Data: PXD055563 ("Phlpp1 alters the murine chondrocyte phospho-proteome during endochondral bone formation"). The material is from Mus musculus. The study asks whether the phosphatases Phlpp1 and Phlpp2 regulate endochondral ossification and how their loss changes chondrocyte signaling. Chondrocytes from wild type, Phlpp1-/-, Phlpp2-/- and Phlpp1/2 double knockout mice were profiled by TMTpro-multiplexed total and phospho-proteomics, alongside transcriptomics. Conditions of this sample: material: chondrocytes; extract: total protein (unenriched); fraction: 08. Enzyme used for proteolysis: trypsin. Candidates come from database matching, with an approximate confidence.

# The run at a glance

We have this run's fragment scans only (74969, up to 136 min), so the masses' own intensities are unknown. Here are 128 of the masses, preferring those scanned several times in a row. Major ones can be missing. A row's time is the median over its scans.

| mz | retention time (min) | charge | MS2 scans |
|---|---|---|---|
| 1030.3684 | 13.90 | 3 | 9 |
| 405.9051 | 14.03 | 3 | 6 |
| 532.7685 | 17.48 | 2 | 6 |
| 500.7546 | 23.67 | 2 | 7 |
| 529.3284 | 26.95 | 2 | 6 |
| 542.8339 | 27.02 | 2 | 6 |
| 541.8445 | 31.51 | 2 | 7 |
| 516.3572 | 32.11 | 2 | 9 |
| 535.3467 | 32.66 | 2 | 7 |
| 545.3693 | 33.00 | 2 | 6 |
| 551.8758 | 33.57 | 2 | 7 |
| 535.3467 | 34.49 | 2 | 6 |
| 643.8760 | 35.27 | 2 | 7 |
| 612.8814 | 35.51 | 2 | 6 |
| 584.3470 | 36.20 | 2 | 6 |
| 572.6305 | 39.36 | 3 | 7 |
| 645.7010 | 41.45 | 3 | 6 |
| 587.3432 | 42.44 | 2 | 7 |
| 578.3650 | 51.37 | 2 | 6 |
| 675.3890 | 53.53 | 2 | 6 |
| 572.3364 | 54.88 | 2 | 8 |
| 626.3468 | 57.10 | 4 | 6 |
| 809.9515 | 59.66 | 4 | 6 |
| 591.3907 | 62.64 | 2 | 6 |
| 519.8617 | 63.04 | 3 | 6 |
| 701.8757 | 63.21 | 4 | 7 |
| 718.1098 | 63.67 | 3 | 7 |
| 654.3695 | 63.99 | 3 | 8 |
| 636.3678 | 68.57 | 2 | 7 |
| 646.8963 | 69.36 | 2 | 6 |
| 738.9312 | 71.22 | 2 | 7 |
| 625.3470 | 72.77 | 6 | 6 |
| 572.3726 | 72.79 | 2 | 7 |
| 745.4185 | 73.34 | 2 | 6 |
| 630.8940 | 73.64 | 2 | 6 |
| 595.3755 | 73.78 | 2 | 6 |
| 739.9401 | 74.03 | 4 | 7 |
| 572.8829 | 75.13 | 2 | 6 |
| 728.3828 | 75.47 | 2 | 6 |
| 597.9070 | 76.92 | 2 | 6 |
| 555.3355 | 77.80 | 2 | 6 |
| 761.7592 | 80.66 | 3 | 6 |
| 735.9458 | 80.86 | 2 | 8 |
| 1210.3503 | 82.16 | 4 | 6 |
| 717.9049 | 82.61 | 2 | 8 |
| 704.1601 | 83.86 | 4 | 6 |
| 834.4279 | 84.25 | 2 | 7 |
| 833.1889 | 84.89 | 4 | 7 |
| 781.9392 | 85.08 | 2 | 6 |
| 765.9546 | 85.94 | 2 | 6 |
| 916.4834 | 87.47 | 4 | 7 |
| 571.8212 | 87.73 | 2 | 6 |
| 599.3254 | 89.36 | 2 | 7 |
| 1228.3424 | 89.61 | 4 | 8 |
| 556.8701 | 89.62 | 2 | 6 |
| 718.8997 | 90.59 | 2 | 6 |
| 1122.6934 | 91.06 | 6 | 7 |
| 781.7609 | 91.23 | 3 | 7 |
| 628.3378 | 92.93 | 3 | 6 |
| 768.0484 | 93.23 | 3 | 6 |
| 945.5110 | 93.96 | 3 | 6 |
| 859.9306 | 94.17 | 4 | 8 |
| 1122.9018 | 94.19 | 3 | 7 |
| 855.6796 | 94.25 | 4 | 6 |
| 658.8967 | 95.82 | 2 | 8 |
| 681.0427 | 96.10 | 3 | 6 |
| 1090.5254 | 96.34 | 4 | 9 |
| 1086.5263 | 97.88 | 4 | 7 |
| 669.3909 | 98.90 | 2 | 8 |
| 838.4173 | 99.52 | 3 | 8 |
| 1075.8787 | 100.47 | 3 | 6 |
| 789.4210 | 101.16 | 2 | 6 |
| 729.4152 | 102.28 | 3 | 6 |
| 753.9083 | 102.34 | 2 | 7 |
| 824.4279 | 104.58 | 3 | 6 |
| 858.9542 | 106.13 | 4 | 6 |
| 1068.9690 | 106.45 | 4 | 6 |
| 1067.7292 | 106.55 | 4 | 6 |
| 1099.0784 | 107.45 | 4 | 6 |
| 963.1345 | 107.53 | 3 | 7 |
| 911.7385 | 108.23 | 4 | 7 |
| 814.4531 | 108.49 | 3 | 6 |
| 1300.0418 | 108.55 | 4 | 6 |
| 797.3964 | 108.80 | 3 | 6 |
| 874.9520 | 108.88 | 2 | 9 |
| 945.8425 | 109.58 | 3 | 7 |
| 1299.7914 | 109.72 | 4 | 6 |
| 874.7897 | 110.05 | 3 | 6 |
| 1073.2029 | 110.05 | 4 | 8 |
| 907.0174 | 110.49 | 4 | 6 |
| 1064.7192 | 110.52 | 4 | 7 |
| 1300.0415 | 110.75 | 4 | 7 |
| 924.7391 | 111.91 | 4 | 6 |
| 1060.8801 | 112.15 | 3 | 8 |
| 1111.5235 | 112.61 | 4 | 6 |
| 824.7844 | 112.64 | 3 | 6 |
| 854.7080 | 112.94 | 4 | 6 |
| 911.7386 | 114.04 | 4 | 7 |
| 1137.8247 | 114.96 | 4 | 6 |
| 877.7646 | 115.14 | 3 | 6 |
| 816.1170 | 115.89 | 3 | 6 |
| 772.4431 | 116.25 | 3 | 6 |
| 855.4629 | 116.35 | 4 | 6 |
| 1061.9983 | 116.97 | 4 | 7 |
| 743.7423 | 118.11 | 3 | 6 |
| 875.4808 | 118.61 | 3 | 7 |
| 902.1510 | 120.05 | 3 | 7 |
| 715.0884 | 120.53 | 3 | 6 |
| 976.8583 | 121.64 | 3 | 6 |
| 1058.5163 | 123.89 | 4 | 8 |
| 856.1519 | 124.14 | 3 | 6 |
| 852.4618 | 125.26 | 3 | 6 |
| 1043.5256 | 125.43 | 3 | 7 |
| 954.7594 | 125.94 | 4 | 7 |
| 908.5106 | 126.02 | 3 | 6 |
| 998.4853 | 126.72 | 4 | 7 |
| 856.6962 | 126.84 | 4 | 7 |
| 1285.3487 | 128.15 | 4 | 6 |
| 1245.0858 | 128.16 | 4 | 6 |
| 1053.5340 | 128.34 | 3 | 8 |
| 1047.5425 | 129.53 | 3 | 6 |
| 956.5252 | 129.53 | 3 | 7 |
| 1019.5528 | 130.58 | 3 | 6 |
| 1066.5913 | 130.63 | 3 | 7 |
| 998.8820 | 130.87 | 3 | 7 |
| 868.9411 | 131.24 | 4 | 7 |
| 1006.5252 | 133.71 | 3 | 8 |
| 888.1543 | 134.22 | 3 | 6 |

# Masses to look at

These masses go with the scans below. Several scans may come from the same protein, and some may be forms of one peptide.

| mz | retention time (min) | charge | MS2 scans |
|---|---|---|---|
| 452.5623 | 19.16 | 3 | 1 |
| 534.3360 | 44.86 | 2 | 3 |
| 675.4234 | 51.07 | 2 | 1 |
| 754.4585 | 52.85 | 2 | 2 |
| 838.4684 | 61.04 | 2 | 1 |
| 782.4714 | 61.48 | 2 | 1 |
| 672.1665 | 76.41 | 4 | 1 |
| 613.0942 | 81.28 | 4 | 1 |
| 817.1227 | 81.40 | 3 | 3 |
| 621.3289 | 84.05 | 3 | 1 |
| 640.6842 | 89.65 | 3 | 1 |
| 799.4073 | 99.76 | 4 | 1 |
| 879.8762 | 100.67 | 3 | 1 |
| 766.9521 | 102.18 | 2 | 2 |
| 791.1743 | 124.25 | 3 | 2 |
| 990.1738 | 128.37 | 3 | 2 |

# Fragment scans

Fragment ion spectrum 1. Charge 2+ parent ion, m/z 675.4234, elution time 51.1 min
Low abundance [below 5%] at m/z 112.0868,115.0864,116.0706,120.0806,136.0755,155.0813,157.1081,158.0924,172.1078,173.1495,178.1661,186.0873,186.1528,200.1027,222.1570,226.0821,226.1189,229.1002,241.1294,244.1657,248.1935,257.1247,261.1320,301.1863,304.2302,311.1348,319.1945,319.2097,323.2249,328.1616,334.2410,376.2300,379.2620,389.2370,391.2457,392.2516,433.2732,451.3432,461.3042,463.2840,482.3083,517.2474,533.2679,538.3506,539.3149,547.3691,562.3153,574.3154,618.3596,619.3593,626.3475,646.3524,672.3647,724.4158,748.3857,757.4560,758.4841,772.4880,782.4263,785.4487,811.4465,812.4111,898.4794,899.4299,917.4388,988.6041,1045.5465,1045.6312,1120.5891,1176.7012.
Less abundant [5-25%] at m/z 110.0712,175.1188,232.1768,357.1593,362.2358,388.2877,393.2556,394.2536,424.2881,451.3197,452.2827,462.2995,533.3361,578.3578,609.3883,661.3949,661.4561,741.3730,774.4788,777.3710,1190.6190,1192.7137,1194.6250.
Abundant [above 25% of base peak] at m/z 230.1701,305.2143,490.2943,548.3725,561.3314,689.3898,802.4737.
Assignment: (tmtpro)-GQAQIPK(tmtpro) - probable
Fragment annotation: {"451.3197": "y1+", "548.3725": "y2+", "661.4561": "y3+", "988.6041": "y6+", "362.2358": "b1+", "490.2943": "b2+", "561.3314": "b3+", "689.3898": "b4+", "802.4737": "b5+", "772.4880": "y4-NH3+", "672.3647": "b4-NH3+", "785.4487": "b5-NH3+", "334.2410": "a1+", "462.2995": "a2+", "533.3361": "a3+", "661.3949": "a4+", "774.4788": "a5+", "172.1078": "QA-CO internal", "200.1027": "QA internal", "328.1616": "QAQ internal", "305.2143": "whole tag"}
Likely interfering peptide: (tmtpro)-FSSDASK(tmtpro) [z=2] - y2+ 538.3506, b2+ 539.3149, y3+ 609.3883, b3+ 626.3475, y4+ 724.4158, b4+ 741.3730, y5+ 811.4465, b5+ 812.4111, y6+ 898.4794

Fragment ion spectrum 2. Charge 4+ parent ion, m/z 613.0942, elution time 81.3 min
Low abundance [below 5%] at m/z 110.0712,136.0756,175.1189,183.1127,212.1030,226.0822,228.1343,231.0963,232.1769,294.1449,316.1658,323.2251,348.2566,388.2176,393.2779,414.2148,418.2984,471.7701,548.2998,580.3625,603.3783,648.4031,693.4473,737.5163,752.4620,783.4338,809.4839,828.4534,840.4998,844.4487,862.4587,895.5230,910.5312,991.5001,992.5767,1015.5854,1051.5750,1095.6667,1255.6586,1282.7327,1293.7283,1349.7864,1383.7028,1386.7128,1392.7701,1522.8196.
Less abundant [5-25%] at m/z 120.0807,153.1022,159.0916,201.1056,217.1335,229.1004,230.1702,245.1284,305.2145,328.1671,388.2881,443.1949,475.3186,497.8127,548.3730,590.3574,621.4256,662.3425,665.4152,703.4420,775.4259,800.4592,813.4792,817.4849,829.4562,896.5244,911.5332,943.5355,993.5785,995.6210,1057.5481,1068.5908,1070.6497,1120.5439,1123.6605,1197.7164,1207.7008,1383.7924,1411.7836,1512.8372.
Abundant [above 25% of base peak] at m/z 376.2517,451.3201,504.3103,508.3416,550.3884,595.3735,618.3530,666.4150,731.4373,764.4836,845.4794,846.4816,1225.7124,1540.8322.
Assignment: (tmtpro)-K(tmtpro)AADETWEPFASGK(tmtpro) - secure
Fragment annotation: {"451.3201": "y1+", "508.3416": "y2+", "595.3735": "y3+", "666.4150": "y4+", "813.4792": "y5+", "910.5312": "y6+", "737.5163": "b1+", "497.8127": "b4++", "1123.6605": "b5+", "648.4031": "y4-H2O+", "1392.7701": "b7-H2O+", "1095.6667": "a5+", "316.1658": "PFA internal", "120.0807": "immonium F", "159.0916": "immonium W", "305.2145": "whole tag"}
Likely interfering peptide: (tmtpro)-ENNLSEEVLGK(tmtpro) [z=3] - b2+ 548.2998, y3+ 621.4256, b3+ 662.3425, b4+ 775.4259, b5+ 862.4587, b6+ 991.5001, b7+ 1120.5439

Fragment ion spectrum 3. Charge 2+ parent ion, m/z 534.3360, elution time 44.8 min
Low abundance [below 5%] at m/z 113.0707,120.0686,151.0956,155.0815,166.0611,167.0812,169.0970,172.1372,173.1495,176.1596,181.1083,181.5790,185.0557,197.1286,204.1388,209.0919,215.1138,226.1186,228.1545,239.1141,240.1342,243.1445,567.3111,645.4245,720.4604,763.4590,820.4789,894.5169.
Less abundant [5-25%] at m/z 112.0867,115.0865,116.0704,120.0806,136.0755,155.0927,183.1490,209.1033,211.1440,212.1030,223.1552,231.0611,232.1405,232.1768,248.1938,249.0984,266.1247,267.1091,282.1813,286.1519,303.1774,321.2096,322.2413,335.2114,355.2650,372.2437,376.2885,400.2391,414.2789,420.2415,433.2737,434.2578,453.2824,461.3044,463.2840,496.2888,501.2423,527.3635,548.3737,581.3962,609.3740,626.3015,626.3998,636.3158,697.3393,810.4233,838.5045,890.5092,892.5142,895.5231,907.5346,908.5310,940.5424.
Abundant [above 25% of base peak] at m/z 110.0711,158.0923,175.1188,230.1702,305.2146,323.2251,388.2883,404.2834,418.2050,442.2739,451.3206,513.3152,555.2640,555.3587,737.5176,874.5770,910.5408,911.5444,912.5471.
Assignment: (tmtpro)-HIPIAGR - probable
Fragment annotation: {"175.1188": "y1+", "232.1405": "y2+", "303.1774": "y3+", "513.3152": "y5+", "626.3998": "y6+", "442.2739": "b1+", "555.3587": "b2+", "158.0923": "y1-NH3+", "215.1138": "y2-NH3+", "286.1519": "y3-NH3+", "496.2888": "y5-NH3+", "609.3740": "y6-NH3+", "414.2789": "a1+", "527.3635": "a2+", "282.1813": "PIA internal", "110.0711": "immonium H", "112.0867": "immonium R-NH3", "305.2146": "whole tag"}

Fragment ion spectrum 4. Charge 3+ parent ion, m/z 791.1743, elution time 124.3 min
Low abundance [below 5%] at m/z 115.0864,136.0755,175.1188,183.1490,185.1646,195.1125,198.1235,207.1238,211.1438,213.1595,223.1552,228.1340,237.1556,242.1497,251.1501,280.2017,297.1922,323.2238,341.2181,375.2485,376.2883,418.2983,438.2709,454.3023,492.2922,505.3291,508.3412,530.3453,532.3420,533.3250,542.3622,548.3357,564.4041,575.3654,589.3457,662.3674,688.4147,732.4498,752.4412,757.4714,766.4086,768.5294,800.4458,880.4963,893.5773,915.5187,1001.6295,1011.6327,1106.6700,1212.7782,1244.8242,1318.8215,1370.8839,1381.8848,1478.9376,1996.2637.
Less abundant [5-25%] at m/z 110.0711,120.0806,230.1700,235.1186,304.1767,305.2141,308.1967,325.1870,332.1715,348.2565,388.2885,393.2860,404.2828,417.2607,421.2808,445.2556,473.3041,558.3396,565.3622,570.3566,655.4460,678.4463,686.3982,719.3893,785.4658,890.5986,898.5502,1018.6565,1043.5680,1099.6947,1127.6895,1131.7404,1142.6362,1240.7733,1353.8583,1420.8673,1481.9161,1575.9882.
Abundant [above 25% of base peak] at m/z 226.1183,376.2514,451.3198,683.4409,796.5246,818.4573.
Assignment: (tmtpro)-APPILPPHLLQVILNK(tmtpro) - secure
Fragment annotation: {"451.3198": "y1+", "565.3622": "y2+", "678.4463": "y3+", "890.5986": "y5+", "1018.6565": "y6+", "1131.7404": "y7+", "1244.8242": "y8+", "1381.8848": "y9+", "1478.9376": "y10+", "1575.9882": "y11+", "1996.2637": "y15+", "376.2514": "b1+", "473.3041": "b2+", "570.3566": "b3+", "683.4409": "b4+", "796.5246": "b5+", "893.5773": "b6+", "1127.6895": "b8+", "1240.7733": "b9+", "1353.8583": "b10+", "1481.9161": "b11+", "548.3357": "y2-NH3+", "1001.6295": "y6-NH3+", "732.4498": "b11-H2O++", "348.2565": "a1+", "542.3622": "a3+", "655.4460": "a4+", "768.5294": "a5+", "1099.6947": "a8+", "1212.7782": "a9+", "183.1490": "PI-CO internal", "185.1646": "VI-CO internal", "195.1125": "PP internal", "207.1238": "PH-CO internal", "211.1438": "PI internal", "213.1595": "VI internal", "223.1552": "HL-CO internal", "228.1340": "QV internal", "235.1186": "PH internal", "242.1497": "LQ internal", "251.1501": "HL internal", "308.1967": "PPI internal", "332.1715": "PPH internal", "341.2181": "LQV internal", "421.2808": "PPIL internal", "445.2556": "LPPH internal", "454.3023": "LLQV internal", "492.2922": "HLLQ internal", "558.3396": "PPHLL internal", "589.3457": "PHLLQ internal", "686.3982": "PPHLLQ internal", "688.4147": "PHLLQV internal", "110.0711": "immonium H", "305.2141": "whole tag"}

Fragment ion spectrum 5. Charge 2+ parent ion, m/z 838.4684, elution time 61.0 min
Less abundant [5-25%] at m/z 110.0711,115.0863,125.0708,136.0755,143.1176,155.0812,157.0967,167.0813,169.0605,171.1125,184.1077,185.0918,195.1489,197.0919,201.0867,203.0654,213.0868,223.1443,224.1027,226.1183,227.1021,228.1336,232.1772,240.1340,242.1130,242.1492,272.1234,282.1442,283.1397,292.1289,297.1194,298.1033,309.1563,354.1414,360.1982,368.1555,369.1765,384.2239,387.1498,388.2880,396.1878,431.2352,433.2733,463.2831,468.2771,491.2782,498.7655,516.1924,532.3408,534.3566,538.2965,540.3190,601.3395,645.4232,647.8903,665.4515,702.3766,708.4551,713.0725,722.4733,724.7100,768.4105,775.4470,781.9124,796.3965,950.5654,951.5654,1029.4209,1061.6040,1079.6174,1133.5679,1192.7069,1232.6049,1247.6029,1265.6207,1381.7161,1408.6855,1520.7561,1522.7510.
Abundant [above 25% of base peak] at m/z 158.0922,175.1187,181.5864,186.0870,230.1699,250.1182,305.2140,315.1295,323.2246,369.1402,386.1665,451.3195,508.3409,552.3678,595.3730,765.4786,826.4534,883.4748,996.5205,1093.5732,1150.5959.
Assignment: NAEAVLQGQGLSGK(tmtpro) - secure
Fragment annotation: {"451.3195": "y1+", "508.3409": "y2+", "595.3730": "y3+", "708.4551": "y4+", "765.4786": "y5+", "950.5654": "y7+", "186.0870": "b2+", "315.1295": "b3+", "386.1665": "b4+", "169.0605": "b2-NH3+", "297.1194": "b3-H2O+", "298.1033": "b3-NH3+", "368.1555": "b4-H2O+", "369.1402": "b4-NH3+", "158.0922": "a2+", "272.1234": "AEA internal", "305.2140": "whole tag", "951.5654": "y7+ M+1"}

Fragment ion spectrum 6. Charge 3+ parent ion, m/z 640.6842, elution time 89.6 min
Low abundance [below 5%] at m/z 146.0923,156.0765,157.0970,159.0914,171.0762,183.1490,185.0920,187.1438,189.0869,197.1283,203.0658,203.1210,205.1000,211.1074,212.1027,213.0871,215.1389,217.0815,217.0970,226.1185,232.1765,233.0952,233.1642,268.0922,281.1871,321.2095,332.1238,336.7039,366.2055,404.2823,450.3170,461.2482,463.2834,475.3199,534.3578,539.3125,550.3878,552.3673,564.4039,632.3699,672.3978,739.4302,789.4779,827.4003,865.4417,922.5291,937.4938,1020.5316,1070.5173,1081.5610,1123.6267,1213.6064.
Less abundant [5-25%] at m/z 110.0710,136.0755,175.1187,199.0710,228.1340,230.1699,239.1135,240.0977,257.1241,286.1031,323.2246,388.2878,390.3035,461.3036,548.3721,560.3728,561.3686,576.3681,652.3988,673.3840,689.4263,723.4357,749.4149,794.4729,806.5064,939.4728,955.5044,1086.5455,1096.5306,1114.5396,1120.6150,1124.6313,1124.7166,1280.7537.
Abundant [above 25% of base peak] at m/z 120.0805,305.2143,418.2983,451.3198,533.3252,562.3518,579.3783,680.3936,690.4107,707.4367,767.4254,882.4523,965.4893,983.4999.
Assignment: (tmtpro)-LDFSDTMVQQK(tmtpro) - secure
Fragment annotation: {"451.3198": "y1+", "579.3783": "y2+", "707.4367": "y3+", "806.5064": "y4+", "418.2983": "b1+", "533.3252": "b2+", "680.3936": "b3+", "767.4254": "b4+", "882.4523": "b5+", "983.4999": "b6+", "1114.5396": "b7+", "1213.6064": "b8+", "561.3686": "y2-H2O+", "562.3518": "y2-NH3+", "689.4263": "y3-H2O+", "690.4107": "y3-NH3+", "789.4779": "y4-NH3+", "749.4149": "b4-H2O+", "965.4893": "b6-H2O+", "1096.5306": "b7-H2O+", "390.3035": "a1+", "652.3988": "a3+", "739.4302": "a4+", "955.5044": "a6+", "1086.5455": "a7+", "189.0869": "DT-CO internal", "199.0710": "DT-H2O internal", "203.0658": "SD internal", "205.1000": "TM-CO internal", "217.0815": "DT internal", "228.1340": "VQ internal", "233.0952": "TM internal", "257.1241": "QQ internal", "120.0805": "immonium F", "305.2143": "whole tag"}

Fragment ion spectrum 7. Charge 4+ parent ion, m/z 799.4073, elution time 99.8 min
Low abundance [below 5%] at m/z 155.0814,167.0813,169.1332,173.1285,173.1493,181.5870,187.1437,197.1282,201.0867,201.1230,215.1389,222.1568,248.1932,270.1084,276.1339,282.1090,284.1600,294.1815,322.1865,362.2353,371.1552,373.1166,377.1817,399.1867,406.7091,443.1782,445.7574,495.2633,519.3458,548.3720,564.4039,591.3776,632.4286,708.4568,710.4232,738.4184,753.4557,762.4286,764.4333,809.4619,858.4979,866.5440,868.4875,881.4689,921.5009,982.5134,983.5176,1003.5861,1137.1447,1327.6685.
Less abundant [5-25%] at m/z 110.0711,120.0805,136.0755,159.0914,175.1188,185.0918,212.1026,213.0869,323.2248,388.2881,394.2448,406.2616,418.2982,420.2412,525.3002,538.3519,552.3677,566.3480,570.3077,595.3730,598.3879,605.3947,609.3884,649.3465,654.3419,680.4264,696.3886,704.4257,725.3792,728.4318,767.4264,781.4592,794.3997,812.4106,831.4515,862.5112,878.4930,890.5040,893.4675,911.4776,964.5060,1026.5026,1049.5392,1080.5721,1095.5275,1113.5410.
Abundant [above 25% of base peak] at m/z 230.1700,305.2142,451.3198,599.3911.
Assignment: (tmtpro)-GYEASVDSLTFGAVTGPDPSEEAGTK(tmtpro) isolated at M+1 - secure
Fragment annotation: {"451.3198": "y1+", "552.3677": "y2+", "609.3884": "y3+", "680.4264": "y4+", "809.4619": "y5+", "362.2353": "b1+", "525.3002": "b2+", "654.3419": "b3+", "725.3792": "b4+", "812.4106": "b5+", "911.4776": "b6+", "1026.5026": "b7+", "1113.5410": "b8+", "1327.6685": "b10+", "591.3776": "y3-H2O+", "794.3997": "b5-H2O+", "893.4675": "b6-H2O+", "1095.5275": "b8-H2O+", "270.1084": "GPD internal", "276.1339": "FGA internal", "371.1552": "TGPD internal", "377.1817": "TFGA internal", "443.1782": "PSEE internal", "120.0805": "immonium F", "136.0755": "immonium Y", "305.2142": "whole tag"}

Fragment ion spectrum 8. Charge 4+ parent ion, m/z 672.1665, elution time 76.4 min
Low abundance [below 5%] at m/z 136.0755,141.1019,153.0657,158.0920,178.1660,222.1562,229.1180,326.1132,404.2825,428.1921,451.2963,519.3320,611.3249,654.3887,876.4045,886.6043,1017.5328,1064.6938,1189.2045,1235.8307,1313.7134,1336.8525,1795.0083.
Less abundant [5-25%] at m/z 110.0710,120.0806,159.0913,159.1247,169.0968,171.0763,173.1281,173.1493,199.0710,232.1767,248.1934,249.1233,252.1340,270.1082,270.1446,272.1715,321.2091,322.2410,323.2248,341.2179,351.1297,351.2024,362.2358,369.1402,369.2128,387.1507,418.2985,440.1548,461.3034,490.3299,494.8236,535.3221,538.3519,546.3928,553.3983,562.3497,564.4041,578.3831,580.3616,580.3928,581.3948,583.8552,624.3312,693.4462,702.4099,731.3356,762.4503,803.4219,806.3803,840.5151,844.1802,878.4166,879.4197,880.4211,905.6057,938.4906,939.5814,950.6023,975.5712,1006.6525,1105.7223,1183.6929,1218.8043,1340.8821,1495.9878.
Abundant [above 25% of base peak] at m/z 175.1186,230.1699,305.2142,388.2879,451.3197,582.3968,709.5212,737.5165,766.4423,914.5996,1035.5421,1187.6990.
Assignment: (tmtpro)-K(tmtpro)PATVLK(tmtpro)PGDWEK(tmtpro) - secure
Fragment annotation: {"451.3197": "y1+", "580.3616": "y2+", "766.4423": "y3+", "938.4906": "y5+", "1035.5421": "y6+", "737.5165": "b1+", "905.6057": "b3+", "1006.6525": "b4+", "1105.7223": "b5+", "1218.8043": "b6+", "562.3497": "y2-H2O+", "1017.5328": "y6-H2O+", "494.8236": "b4-H2O++", "709.5212": "a1+", "252.1340": "PAT-H2O internal", "270.1082": "PGD internal", "270.1446": "PAT internal", "369.2128": "PATV internal", "702.4099": "K(tmtpro)PGD internal", "914.5996": "PATVLK(tmtpro) internal", "159.0913": "immonium W", "305.2142": "whole tag"}

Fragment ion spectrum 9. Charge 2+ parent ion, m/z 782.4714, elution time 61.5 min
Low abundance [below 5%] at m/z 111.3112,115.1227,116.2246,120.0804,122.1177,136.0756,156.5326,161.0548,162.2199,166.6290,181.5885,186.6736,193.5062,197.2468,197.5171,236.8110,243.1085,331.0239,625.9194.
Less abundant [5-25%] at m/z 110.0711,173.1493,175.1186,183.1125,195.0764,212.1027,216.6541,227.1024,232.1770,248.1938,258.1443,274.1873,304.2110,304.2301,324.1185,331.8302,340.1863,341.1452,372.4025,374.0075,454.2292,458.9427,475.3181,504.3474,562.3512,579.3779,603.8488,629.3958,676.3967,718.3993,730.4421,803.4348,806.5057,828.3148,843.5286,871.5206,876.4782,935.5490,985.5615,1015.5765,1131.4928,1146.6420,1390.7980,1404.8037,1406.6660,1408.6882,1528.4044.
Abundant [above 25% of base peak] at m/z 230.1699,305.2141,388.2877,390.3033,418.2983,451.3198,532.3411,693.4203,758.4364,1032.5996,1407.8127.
Assignment: (tmtpro)-INPELNQK(tmtpro) - secure
Fragment annotation: {"451.3198": "y1+", "579.3779": "y2+", "693.4203": "y3+", "806.5057": "y4+", "935.5490": "y5+", "1032.5996": "y6+", "1146.6420": "y7+", "418.2983": "b1+", "532.3411": "b2+", "629.3958": "b3+", "758.4364": "b4+", "871.5206": "b5+", "985.5615": "b6+", "562.3512": "y2-NH3+", "676.3967": "y3-NH3+", "1015.5765": "y6-NH3+", "390.3033": "a1+", "504.3474": "a2+", "730.4421": "a4+", "843.5286": "a5+", "212.1027": "NP internal", "227.1024": "PE internal", "243.1085": "NQ internal", "340.1863": "PEL internal", "341.1452": "NPE internal", "454.2292": "NPEL internal", "305.2141": "whole tag"}

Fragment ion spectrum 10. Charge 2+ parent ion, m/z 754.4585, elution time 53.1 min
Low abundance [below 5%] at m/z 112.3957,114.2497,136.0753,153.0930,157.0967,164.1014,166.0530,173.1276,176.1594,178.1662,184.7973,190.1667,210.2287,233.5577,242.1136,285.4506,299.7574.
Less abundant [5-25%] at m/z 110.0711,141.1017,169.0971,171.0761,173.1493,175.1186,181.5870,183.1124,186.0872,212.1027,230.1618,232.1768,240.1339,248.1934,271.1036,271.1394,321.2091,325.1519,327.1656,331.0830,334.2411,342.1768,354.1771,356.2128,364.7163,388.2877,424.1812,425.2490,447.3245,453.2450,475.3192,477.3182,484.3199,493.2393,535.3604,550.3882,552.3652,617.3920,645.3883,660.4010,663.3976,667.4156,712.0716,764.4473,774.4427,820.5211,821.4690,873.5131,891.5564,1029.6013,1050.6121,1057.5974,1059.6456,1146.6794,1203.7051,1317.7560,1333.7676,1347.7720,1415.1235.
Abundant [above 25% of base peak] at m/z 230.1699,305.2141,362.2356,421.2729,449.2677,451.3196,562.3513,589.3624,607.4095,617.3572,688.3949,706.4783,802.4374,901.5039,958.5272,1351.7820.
Assignment: (tmtpro)-GSPAANVGVK(tmtpro) - secure
Fragment annotation: {"451.3196": "y1+", "550.3882": "y2+", "607.4095": "y3+", "706.4783": "y4+", "820.5211": "y5+", "891.5564": "y6+", "1059.6456": "y8+", "1146.6794": "y9+", "362.2356": "b1+", "449.2677": "b2+", "617.3572": "b4+", "688.3949": "b5+", "802.4374": "b6+", "901.5039": "b7+", "958.5272": "b8+", "1057.5974": "b9+", "334.2411": "a1+", "421.2729": "a2+", "589.3624": "a4+", "660.4010": "a5+", "774.4427": "a6+", "873.5131": "a7+", "1029.6013": "a9+", "141.1017": "PA-CO internal", "157.0967": "VG internal", "169.0971": "PA internal", "186.0872": "AN internal", "240.1339": "PAA internal", "271.1394": "NVG internal", "327.1656": "SPAA internal", "342.1768": "ANVG internal", "354.1771": "PAAN internal", "453.2450": "PAANV internal", "305.2141": "whole tag"}

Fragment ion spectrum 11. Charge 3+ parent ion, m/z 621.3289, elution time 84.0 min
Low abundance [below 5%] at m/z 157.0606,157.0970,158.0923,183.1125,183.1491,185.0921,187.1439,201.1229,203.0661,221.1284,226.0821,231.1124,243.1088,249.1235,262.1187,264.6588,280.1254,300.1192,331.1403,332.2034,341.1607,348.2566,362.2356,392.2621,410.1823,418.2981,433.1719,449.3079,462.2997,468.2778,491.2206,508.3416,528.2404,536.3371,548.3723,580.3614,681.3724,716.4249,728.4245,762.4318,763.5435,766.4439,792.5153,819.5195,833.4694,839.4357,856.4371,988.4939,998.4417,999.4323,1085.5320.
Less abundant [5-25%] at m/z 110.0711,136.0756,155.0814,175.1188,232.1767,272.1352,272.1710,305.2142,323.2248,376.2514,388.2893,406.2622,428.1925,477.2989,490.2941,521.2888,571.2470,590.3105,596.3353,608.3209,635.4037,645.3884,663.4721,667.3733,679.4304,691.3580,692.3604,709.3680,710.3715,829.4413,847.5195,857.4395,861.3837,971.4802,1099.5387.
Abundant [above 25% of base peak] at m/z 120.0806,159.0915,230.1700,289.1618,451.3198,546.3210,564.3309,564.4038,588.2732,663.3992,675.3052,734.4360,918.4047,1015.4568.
Assignment: (tmtpro)-ATSVALPGWSPSDNR - secure
Fragment annotation: {"175.1188": "y1+", "289.1618": "y2+", "491.2206": "y4+", "588.2732": "y5+", "675.3052": "y6+", "861.3837": "y7+", "918.4047": "y8+", "1015.4568": "y9+", "376.2514": "b1+", "477.2989": "b2+", "564.3309": "b3+", "663.3992": "b4+", "734.4360": "b5+", "847.5195": "b6+", "158.0923": "y1-NH3+", "272.1352": "y2-NH3+", "571.2470": "y5-NH3+", "546.3210": "b3-H2O+", "645.3884": "b4-H2O+", "716.4249": "b5-H2O+", "348.2566": "a1+", "449.3079": "a2+", "536.3371": "a3+", "635.4037": "a4+", "819.5195": "a6+", "155.0814": "PG internal", "157.0970": "SP-CO internal", "185.0921": "SP internal", "203.0661": "SD internal", "300.1192": "PSD internal", "331.1403": "GWS internal", "341.1607": "PGW internal", "428.1925": "PGWS internal", "159.0915": "immonium W", "305.2142": "whole tag"}

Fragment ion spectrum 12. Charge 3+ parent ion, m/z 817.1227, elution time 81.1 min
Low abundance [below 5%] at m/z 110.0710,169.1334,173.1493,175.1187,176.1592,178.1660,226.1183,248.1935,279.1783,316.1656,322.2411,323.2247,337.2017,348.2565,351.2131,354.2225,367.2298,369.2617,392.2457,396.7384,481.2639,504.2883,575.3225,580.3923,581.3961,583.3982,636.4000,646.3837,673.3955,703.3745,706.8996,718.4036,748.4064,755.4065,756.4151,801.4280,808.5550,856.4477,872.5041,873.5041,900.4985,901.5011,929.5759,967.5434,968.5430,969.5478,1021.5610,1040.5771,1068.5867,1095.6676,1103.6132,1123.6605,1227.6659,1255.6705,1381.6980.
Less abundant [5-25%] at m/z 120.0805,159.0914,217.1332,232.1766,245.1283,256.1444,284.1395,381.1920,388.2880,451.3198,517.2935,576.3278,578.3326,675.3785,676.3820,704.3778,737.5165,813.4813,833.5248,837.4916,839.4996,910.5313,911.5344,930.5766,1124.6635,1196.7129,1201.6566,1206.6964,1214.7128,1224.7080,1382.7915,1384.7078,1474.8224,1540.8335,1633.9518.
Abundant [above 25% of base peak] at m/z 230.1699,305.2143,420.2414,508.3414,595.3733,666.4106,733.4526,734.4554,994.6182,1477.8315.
The same neutral mass as scan 2, at another charge and at about the same time. Shared peaks include scan 2's b1+, b5+, y1+, y2+, y3+, y4+, y5+ and y6+.
Assignment: (tmtpro)-K(tmtpro)AADETWEPFASGK(tmtpro) - secure
Fragment annotation: {"451.3198": "y1+", "508.3414": "y2+", "595.3733": "y3+", "666.4106": "y4+", "813.4813": "y5+", "910.5313": "y6+", "737.5165": "b1+", "369.2617": "b1++", "808.5550": "b2+", "994.6182": "b4+", "1123.6605": "b5+", "1224.7080": "b6+", "1021.5610": "y7-H2O+", "1206.6964": "b6-H2O+", "1095.6676": "a5+", "1196.7129": "a6+", "316.1656": "PFA internal", "120.0805": "immonium F", "159.0914": "immonium W", "305.2143": "whole tag"}
Likely interfering peptide: (tmtpro)-DPWPVPQGK(tmtpro) [z=2] - b2+ 517.2935, y3+ 636.4000, b3+ 703.3745, y4+ 733.4526, y6+ 929.5759

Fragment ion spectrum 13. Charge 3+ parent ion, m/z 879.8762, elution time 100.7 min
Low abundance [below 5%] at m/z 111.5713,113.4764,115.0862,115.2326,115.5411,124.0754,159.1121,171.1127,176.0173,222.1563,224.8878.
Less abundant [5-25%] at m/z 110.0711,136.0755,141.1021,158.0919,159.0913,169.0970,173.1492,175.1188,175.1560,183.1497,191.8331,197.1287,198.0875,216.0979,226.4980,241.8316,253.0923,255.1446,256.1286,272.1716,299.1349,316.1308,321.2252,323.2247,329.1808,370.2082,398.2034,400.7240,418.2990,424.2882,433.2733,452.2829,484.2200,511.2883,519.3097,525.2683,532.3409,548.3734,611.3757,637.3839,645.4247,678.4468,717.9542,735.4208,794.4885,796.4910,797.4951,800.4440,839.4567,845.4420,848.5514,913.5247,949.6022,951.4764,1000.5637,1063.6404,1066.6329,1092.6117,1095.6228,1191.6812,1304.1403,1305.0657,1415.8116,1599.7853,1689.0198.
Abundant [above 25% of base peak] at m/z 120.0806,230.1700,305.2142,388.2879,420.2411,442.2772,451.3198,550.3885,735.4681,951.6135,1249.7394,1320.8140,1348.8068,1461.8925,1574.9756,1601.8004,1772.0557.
Assignment: (tmtpro)-DVK(tmtpro)PSNVLINTLGQVK(tmtpro) - secure
Fragment annotation: {"451.3198": "y1+", "550.3885": "y2+", "678.4468": "y3+", "735.4681": "y4+", "848.5514": "y5+", "949.6022": "y6+", "1063.6404": "y7+", "420.2411": "b1+", "519.3097": "b2+", "951.6135": "b3+", "1249.7394": "b6+", "1348.8068": "b7+", "1461.8925": "b8+", "1574.9756": "b9+", "1689.0198": "b10+", "1772.0557": "b11-H2O+", "1320.8140": "a7+", "171.1127": "LG internal", "198.0875": "NT-H2O internal", "216.0979": "NT internal", "299.1349": "PSN internal", "329.1808": "INT internal", "398.2034": "PSNV internal", "511.2883": "PSNVL internal", "305.2142": "whole tag"}

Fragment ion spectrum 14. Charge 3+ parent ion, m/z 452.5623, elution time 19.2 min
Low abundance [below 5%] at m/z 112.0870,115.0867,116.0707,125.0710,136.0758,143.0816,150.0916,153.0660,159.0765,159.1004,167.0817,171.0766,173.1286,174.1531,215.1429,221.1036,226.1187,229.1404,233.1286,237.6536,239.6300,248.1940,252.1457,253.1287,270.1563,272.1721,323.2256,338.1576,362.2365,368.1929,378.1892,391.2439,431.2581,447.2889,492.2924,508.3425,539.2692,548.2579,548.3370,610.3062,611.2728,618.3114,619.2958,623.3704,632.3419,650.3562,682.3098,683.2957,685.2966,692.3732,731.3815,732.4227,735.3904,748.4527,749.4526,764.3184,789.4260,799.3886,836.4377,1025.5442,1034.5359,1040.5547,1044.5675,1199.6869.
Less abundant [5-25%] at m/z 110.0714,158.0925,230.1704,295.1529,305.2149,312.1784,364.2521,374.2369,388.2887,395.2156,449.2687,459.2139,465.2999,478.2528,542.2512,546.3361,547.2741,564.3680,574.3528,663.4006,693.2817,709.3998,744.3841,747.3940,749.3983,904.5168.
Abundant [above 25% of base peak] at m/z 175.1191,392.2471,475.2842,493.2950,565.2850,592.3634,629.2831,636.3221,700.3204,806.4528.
Assignment: (tmtpro)-STVASM(ox)M(ox)HR - secure
Fragment annotation: {"175.1191": "y1+", "312.1784": "y2+", "459.2139": "y3+", "693.2817": "y5+", "764.3184": "y6+", "392.2471": "b1+", "493.2950": "b2+", "592.3634": "b3+", "663.4006": "b4+", "158.0925": "y1-NH3+", "295.1529": "y2-NH3+", "395.2156": "y3-CH4SO+", "542.2512": "y4-CH4SO+", "629.2831": "y5-CH4SO+", "700.3204": "y6-CH4SO+", "799.3886": "y7-CH4SO+", "475.2842": "b2-H2O+", "574.3528": "b3-H2O+", "732.4227": "b5-H2O+", "364.2521": "a1+", "465.2999": "a2+", "564.3680": "a3+", "159.0765": "AS internal", "110.0714": "immonium H", "112.0870": "immonium R-NH3", "305.2149": "whole tag"}

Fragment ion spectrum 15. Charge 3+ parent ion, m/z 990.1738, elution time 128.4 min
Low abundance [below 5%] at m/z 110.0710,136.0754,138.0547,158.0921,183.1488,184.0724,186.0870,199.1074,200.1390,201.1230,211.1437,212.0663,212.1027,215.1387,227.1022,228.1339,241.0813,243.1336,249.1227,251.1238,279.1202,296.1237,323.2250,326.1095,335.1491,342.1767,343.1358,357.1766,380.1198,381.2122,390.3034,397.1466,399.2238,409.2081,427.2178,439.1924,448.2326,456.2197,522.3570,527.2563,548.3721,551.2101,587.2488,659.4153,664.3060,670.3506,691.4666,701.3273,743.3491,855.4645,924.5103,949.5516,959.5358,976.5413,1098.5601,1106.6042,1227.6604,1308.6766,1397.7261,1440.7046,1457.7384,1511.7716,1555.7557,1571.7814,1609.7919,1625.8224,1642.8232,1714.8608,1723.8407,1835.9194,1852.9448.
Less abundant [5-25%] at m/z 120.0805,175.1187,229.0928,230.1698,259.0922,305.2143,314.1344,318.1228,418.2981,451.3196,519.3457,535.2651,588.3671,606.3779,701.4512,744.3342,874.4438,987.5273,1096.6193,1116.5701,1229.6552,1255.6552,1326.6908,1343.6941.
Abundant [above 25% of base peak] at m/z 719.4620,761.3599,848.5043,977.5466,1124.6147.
Assignment: (tmtpro)-LTSLEEFMAANNNLELIPESLC(cam)R - secure
Fragment annotation: {"175.1187": "y1+", "335.1491": "y2+", "448.2326": "y3+", "535.2651": "y4+", "664.3060": "y5+", "761.3599": "y6+", "874.4438": "y7+", "987.5273": "y8+", "1116.5701": "y9+", "1229.6552": "y10+", "1343.6941": "y11+", "1457.7384": "y12+", "1571.7814": "y13+", "1642.8232": "y14+", "418.2981": "b1+", "519.3457": "b2+", "606.3779": "b3+", "719.4620": "b4+", "848.5043": "b5+", "977.5466": "b6+", "1124.6147": "b7+", "1255.6552": "b8+", "1326.6908": "b9+", "1397.7261": "b10+", "1511.7716": "b11+", "1625.8224": "b12+", "1852.9448": "b14+", "158.0921": "y1-NH3+", "318.1228": "y2-NH3+", "743.3491": "y6-H2O+", "744.3342": "y6-NH3+", "1098.5601": "y9-H2O+", "1440.7046": "y12-NH3+", "588.3671": "b3-H2O+", "701.4512": "b4-H2O+", "959.5358": "b6-H2O+", "1106.6042": "b7-H2O+", "1308.6766": "b9-H2O+", "1835.9194": "b14-NH3+", "390.3034": "a1+", "691.4666": "a4+", "949.5516": "a6+", "1096.6193": "a7+", "1227.6604": "a8+", "183.1488": "IP-CO internal", "186.0870": "AN internal", "199.1074": "PE-CO internal", "200.1390": "NL-CO internal", "201.1230": "SL internal", "211.1437": "IP internal", "215.1387": "LE-CO internal", "227.1022": "PE internal", "228.1339": "NL internal", "229.0928": "NN internal", "241.0813": "EE-H2O internal", "243.1336": "LE internal", "259.0922": "EE internal", "296.1237": "PES-H2O internal", "314.1344": "PES internal", "342.1767": "NNL internal", "343.1358": "NNN internal", "357.1766": "NLE internal", "427.2178": "IPES internal", "456.2197": "NNNL internal", "587.2488": "PESLC(cam) internal", "120.0805": "immonium F", "305.2143": "whole tag"}

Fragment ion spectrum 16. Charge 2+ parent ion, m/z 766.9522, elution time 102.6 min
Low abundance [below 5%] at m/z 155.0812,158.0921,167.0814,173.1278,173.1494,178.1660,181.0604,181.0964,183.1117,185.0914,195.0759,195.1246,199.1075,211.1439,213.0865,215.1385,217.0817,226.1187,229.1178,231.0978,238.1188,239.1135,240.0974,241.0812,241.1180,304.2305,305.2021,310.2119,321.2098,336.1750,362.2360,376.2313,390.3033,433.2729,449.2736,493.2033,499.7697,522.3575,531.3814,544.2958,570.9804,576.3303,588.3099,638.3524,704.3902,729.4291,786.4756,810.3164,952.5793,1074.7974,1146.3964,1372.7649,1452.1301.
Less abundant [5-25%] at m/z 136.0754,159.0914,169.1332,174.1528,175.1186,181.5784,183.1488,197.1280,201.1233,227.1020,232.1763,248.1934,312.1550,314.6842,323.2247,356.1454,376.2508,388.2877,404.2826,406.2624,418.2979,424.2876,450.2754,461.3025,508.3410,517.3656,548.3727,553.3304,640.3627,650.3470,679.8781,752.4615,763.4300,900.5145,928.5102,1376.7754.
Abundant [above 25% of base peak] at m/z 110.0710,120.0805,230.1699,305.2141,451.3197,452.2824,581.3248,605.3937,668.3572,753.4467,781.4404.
Assignment: (tmtpro)-FESLFPGK(tmtpro) - secure
Fragment annotation: {"451.3197": "y1+", "508.3410": "y2+", "605.3937": "y3+", "752.4615": "y4+", "433.2729": "y5++", "952.5793": "y6+", "452.2824": "b1+", "581.3248": "b2+", "668.3572": "b3+", "781.4404": "b4+", "928.5102": "b5+", "650.3470": "b3-H2O+", "763.4300": "b4-H2O+", "424.2876": "a1+", "553.3304": "a2+", "640.3627": "a3+", "753.4467": "a4+", "900.5145": "a5+", "155.0812": "PG internal", "173.1278": "SL-CO internal", "183.1117": "SL-H2O internal", "201.1233": "SL internal", "217.0817": "ES internal", "120.0805": "immonium F", "305.2141": "whole tag"}

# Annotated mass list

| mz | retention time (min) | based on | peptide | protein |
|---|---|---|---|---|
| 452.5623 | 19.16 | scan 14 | (tmtpro)-STVASM(ox)M(ox)HR | Camk2g (or a close relative) |
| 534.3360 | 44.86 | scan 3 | (tmtpro)-HIPIAGR | Actr3 (or a close relative) |
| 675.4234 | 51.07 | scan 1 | (tmtpro)-GQAQIPK(tmtpro) | Xrn2 |
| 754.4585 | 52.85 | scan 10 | (tmtpro)-GSPAANVGVK(tmtpro) | TTR of Bos taurus, a contaminant |
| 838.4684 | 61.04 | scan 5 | NAEAVLQGQGLSGK(tmtpro) | Flii |
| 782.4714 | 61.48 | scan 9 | (tmtpro)-INPELNQK(tmtpro) | Map2k6 (or a close relative) |
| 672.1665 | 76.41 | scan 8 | (tmtpro)-K(tmtpro)PATVLK(tmtpro)PGDWEK(tmtpro) | Xrn2 |
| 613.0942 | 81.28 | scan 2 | (tmtpro)-K(tmtpro)AADETWEPFASGK(tmtpro) | TTR of Bos taurus, a contaminant |
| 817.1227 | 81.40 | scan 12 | (tmtpro)-K(tmtpro)AADETWEPFASGK(tmtpro) | TTR of Bos taurus, a contaminant |
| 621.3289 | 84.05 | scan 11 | (tmtpro)-ATSVALPGWSPSDNR | Pkn2 |
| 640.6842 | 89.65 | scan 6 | (tmtpro)-LDFSDTMVQQK(tmtpro) | Pkn2 |
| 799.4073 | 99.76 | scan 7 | (tmtpro)-GYEASVDSLTFGAVTGPDPSEEAGTK(tmtpro) isolated at M+1 | Tgm2 |
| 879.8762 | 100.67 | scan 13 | (tmtpro)-DVK(tmtpro)PSNVLINTLGQVK(tmtpro) | Map2k6 |
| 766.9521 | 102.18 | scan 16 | (tmtpro)-FESLFPGK(tmtpro) | Flii |
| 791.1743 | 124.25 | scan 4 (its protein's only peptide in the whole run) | (tmtpro)-APPILPPHLLQVILNK(tmtpro) | Prkab1 (rests on one peptide) |
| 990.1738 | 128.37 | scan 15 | (tmtpro)-LTSLEEFMAANNNLELIPESLC(cam)R | Flii |

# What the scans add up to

- Scans 1 and 8: 2 peptides of 5'-3' exoribonuclease 2 (Xrn2, Q9DBR1). These scans cover residues 776-788 and 852-858 of its 951 residues.
- Scans 2, 10 and 12: 2 peptides of Transthyretin (TTR, O46375, Bos taurus), a common contaminant. These scans cover residues 42-51 and 55-68 of its 147 residues.
- Scans 5, 15 and 16: 3 peptides of Protein flightless-1 homolog (Flii, Q9JJ28). These scans cover residues 316-338, 849-862 and 1010-1017 of its 1271 residues.
- Scans 6 and 11: 2 peptides of Serine/threonine-protein kinase N2 (Pkn2, Q8BWW9). These scans cover residues 34-44 and 350-364 of its 983 residues.
- Scans 9 and 13: 2 peptides of Dual specificity mitogen-activated protein kinase kinase 6 (Map2k6, P70236). These scans cover residues 179-194 and 225-232 of its 334 residues. 1 of the peptides could also come from a close relative.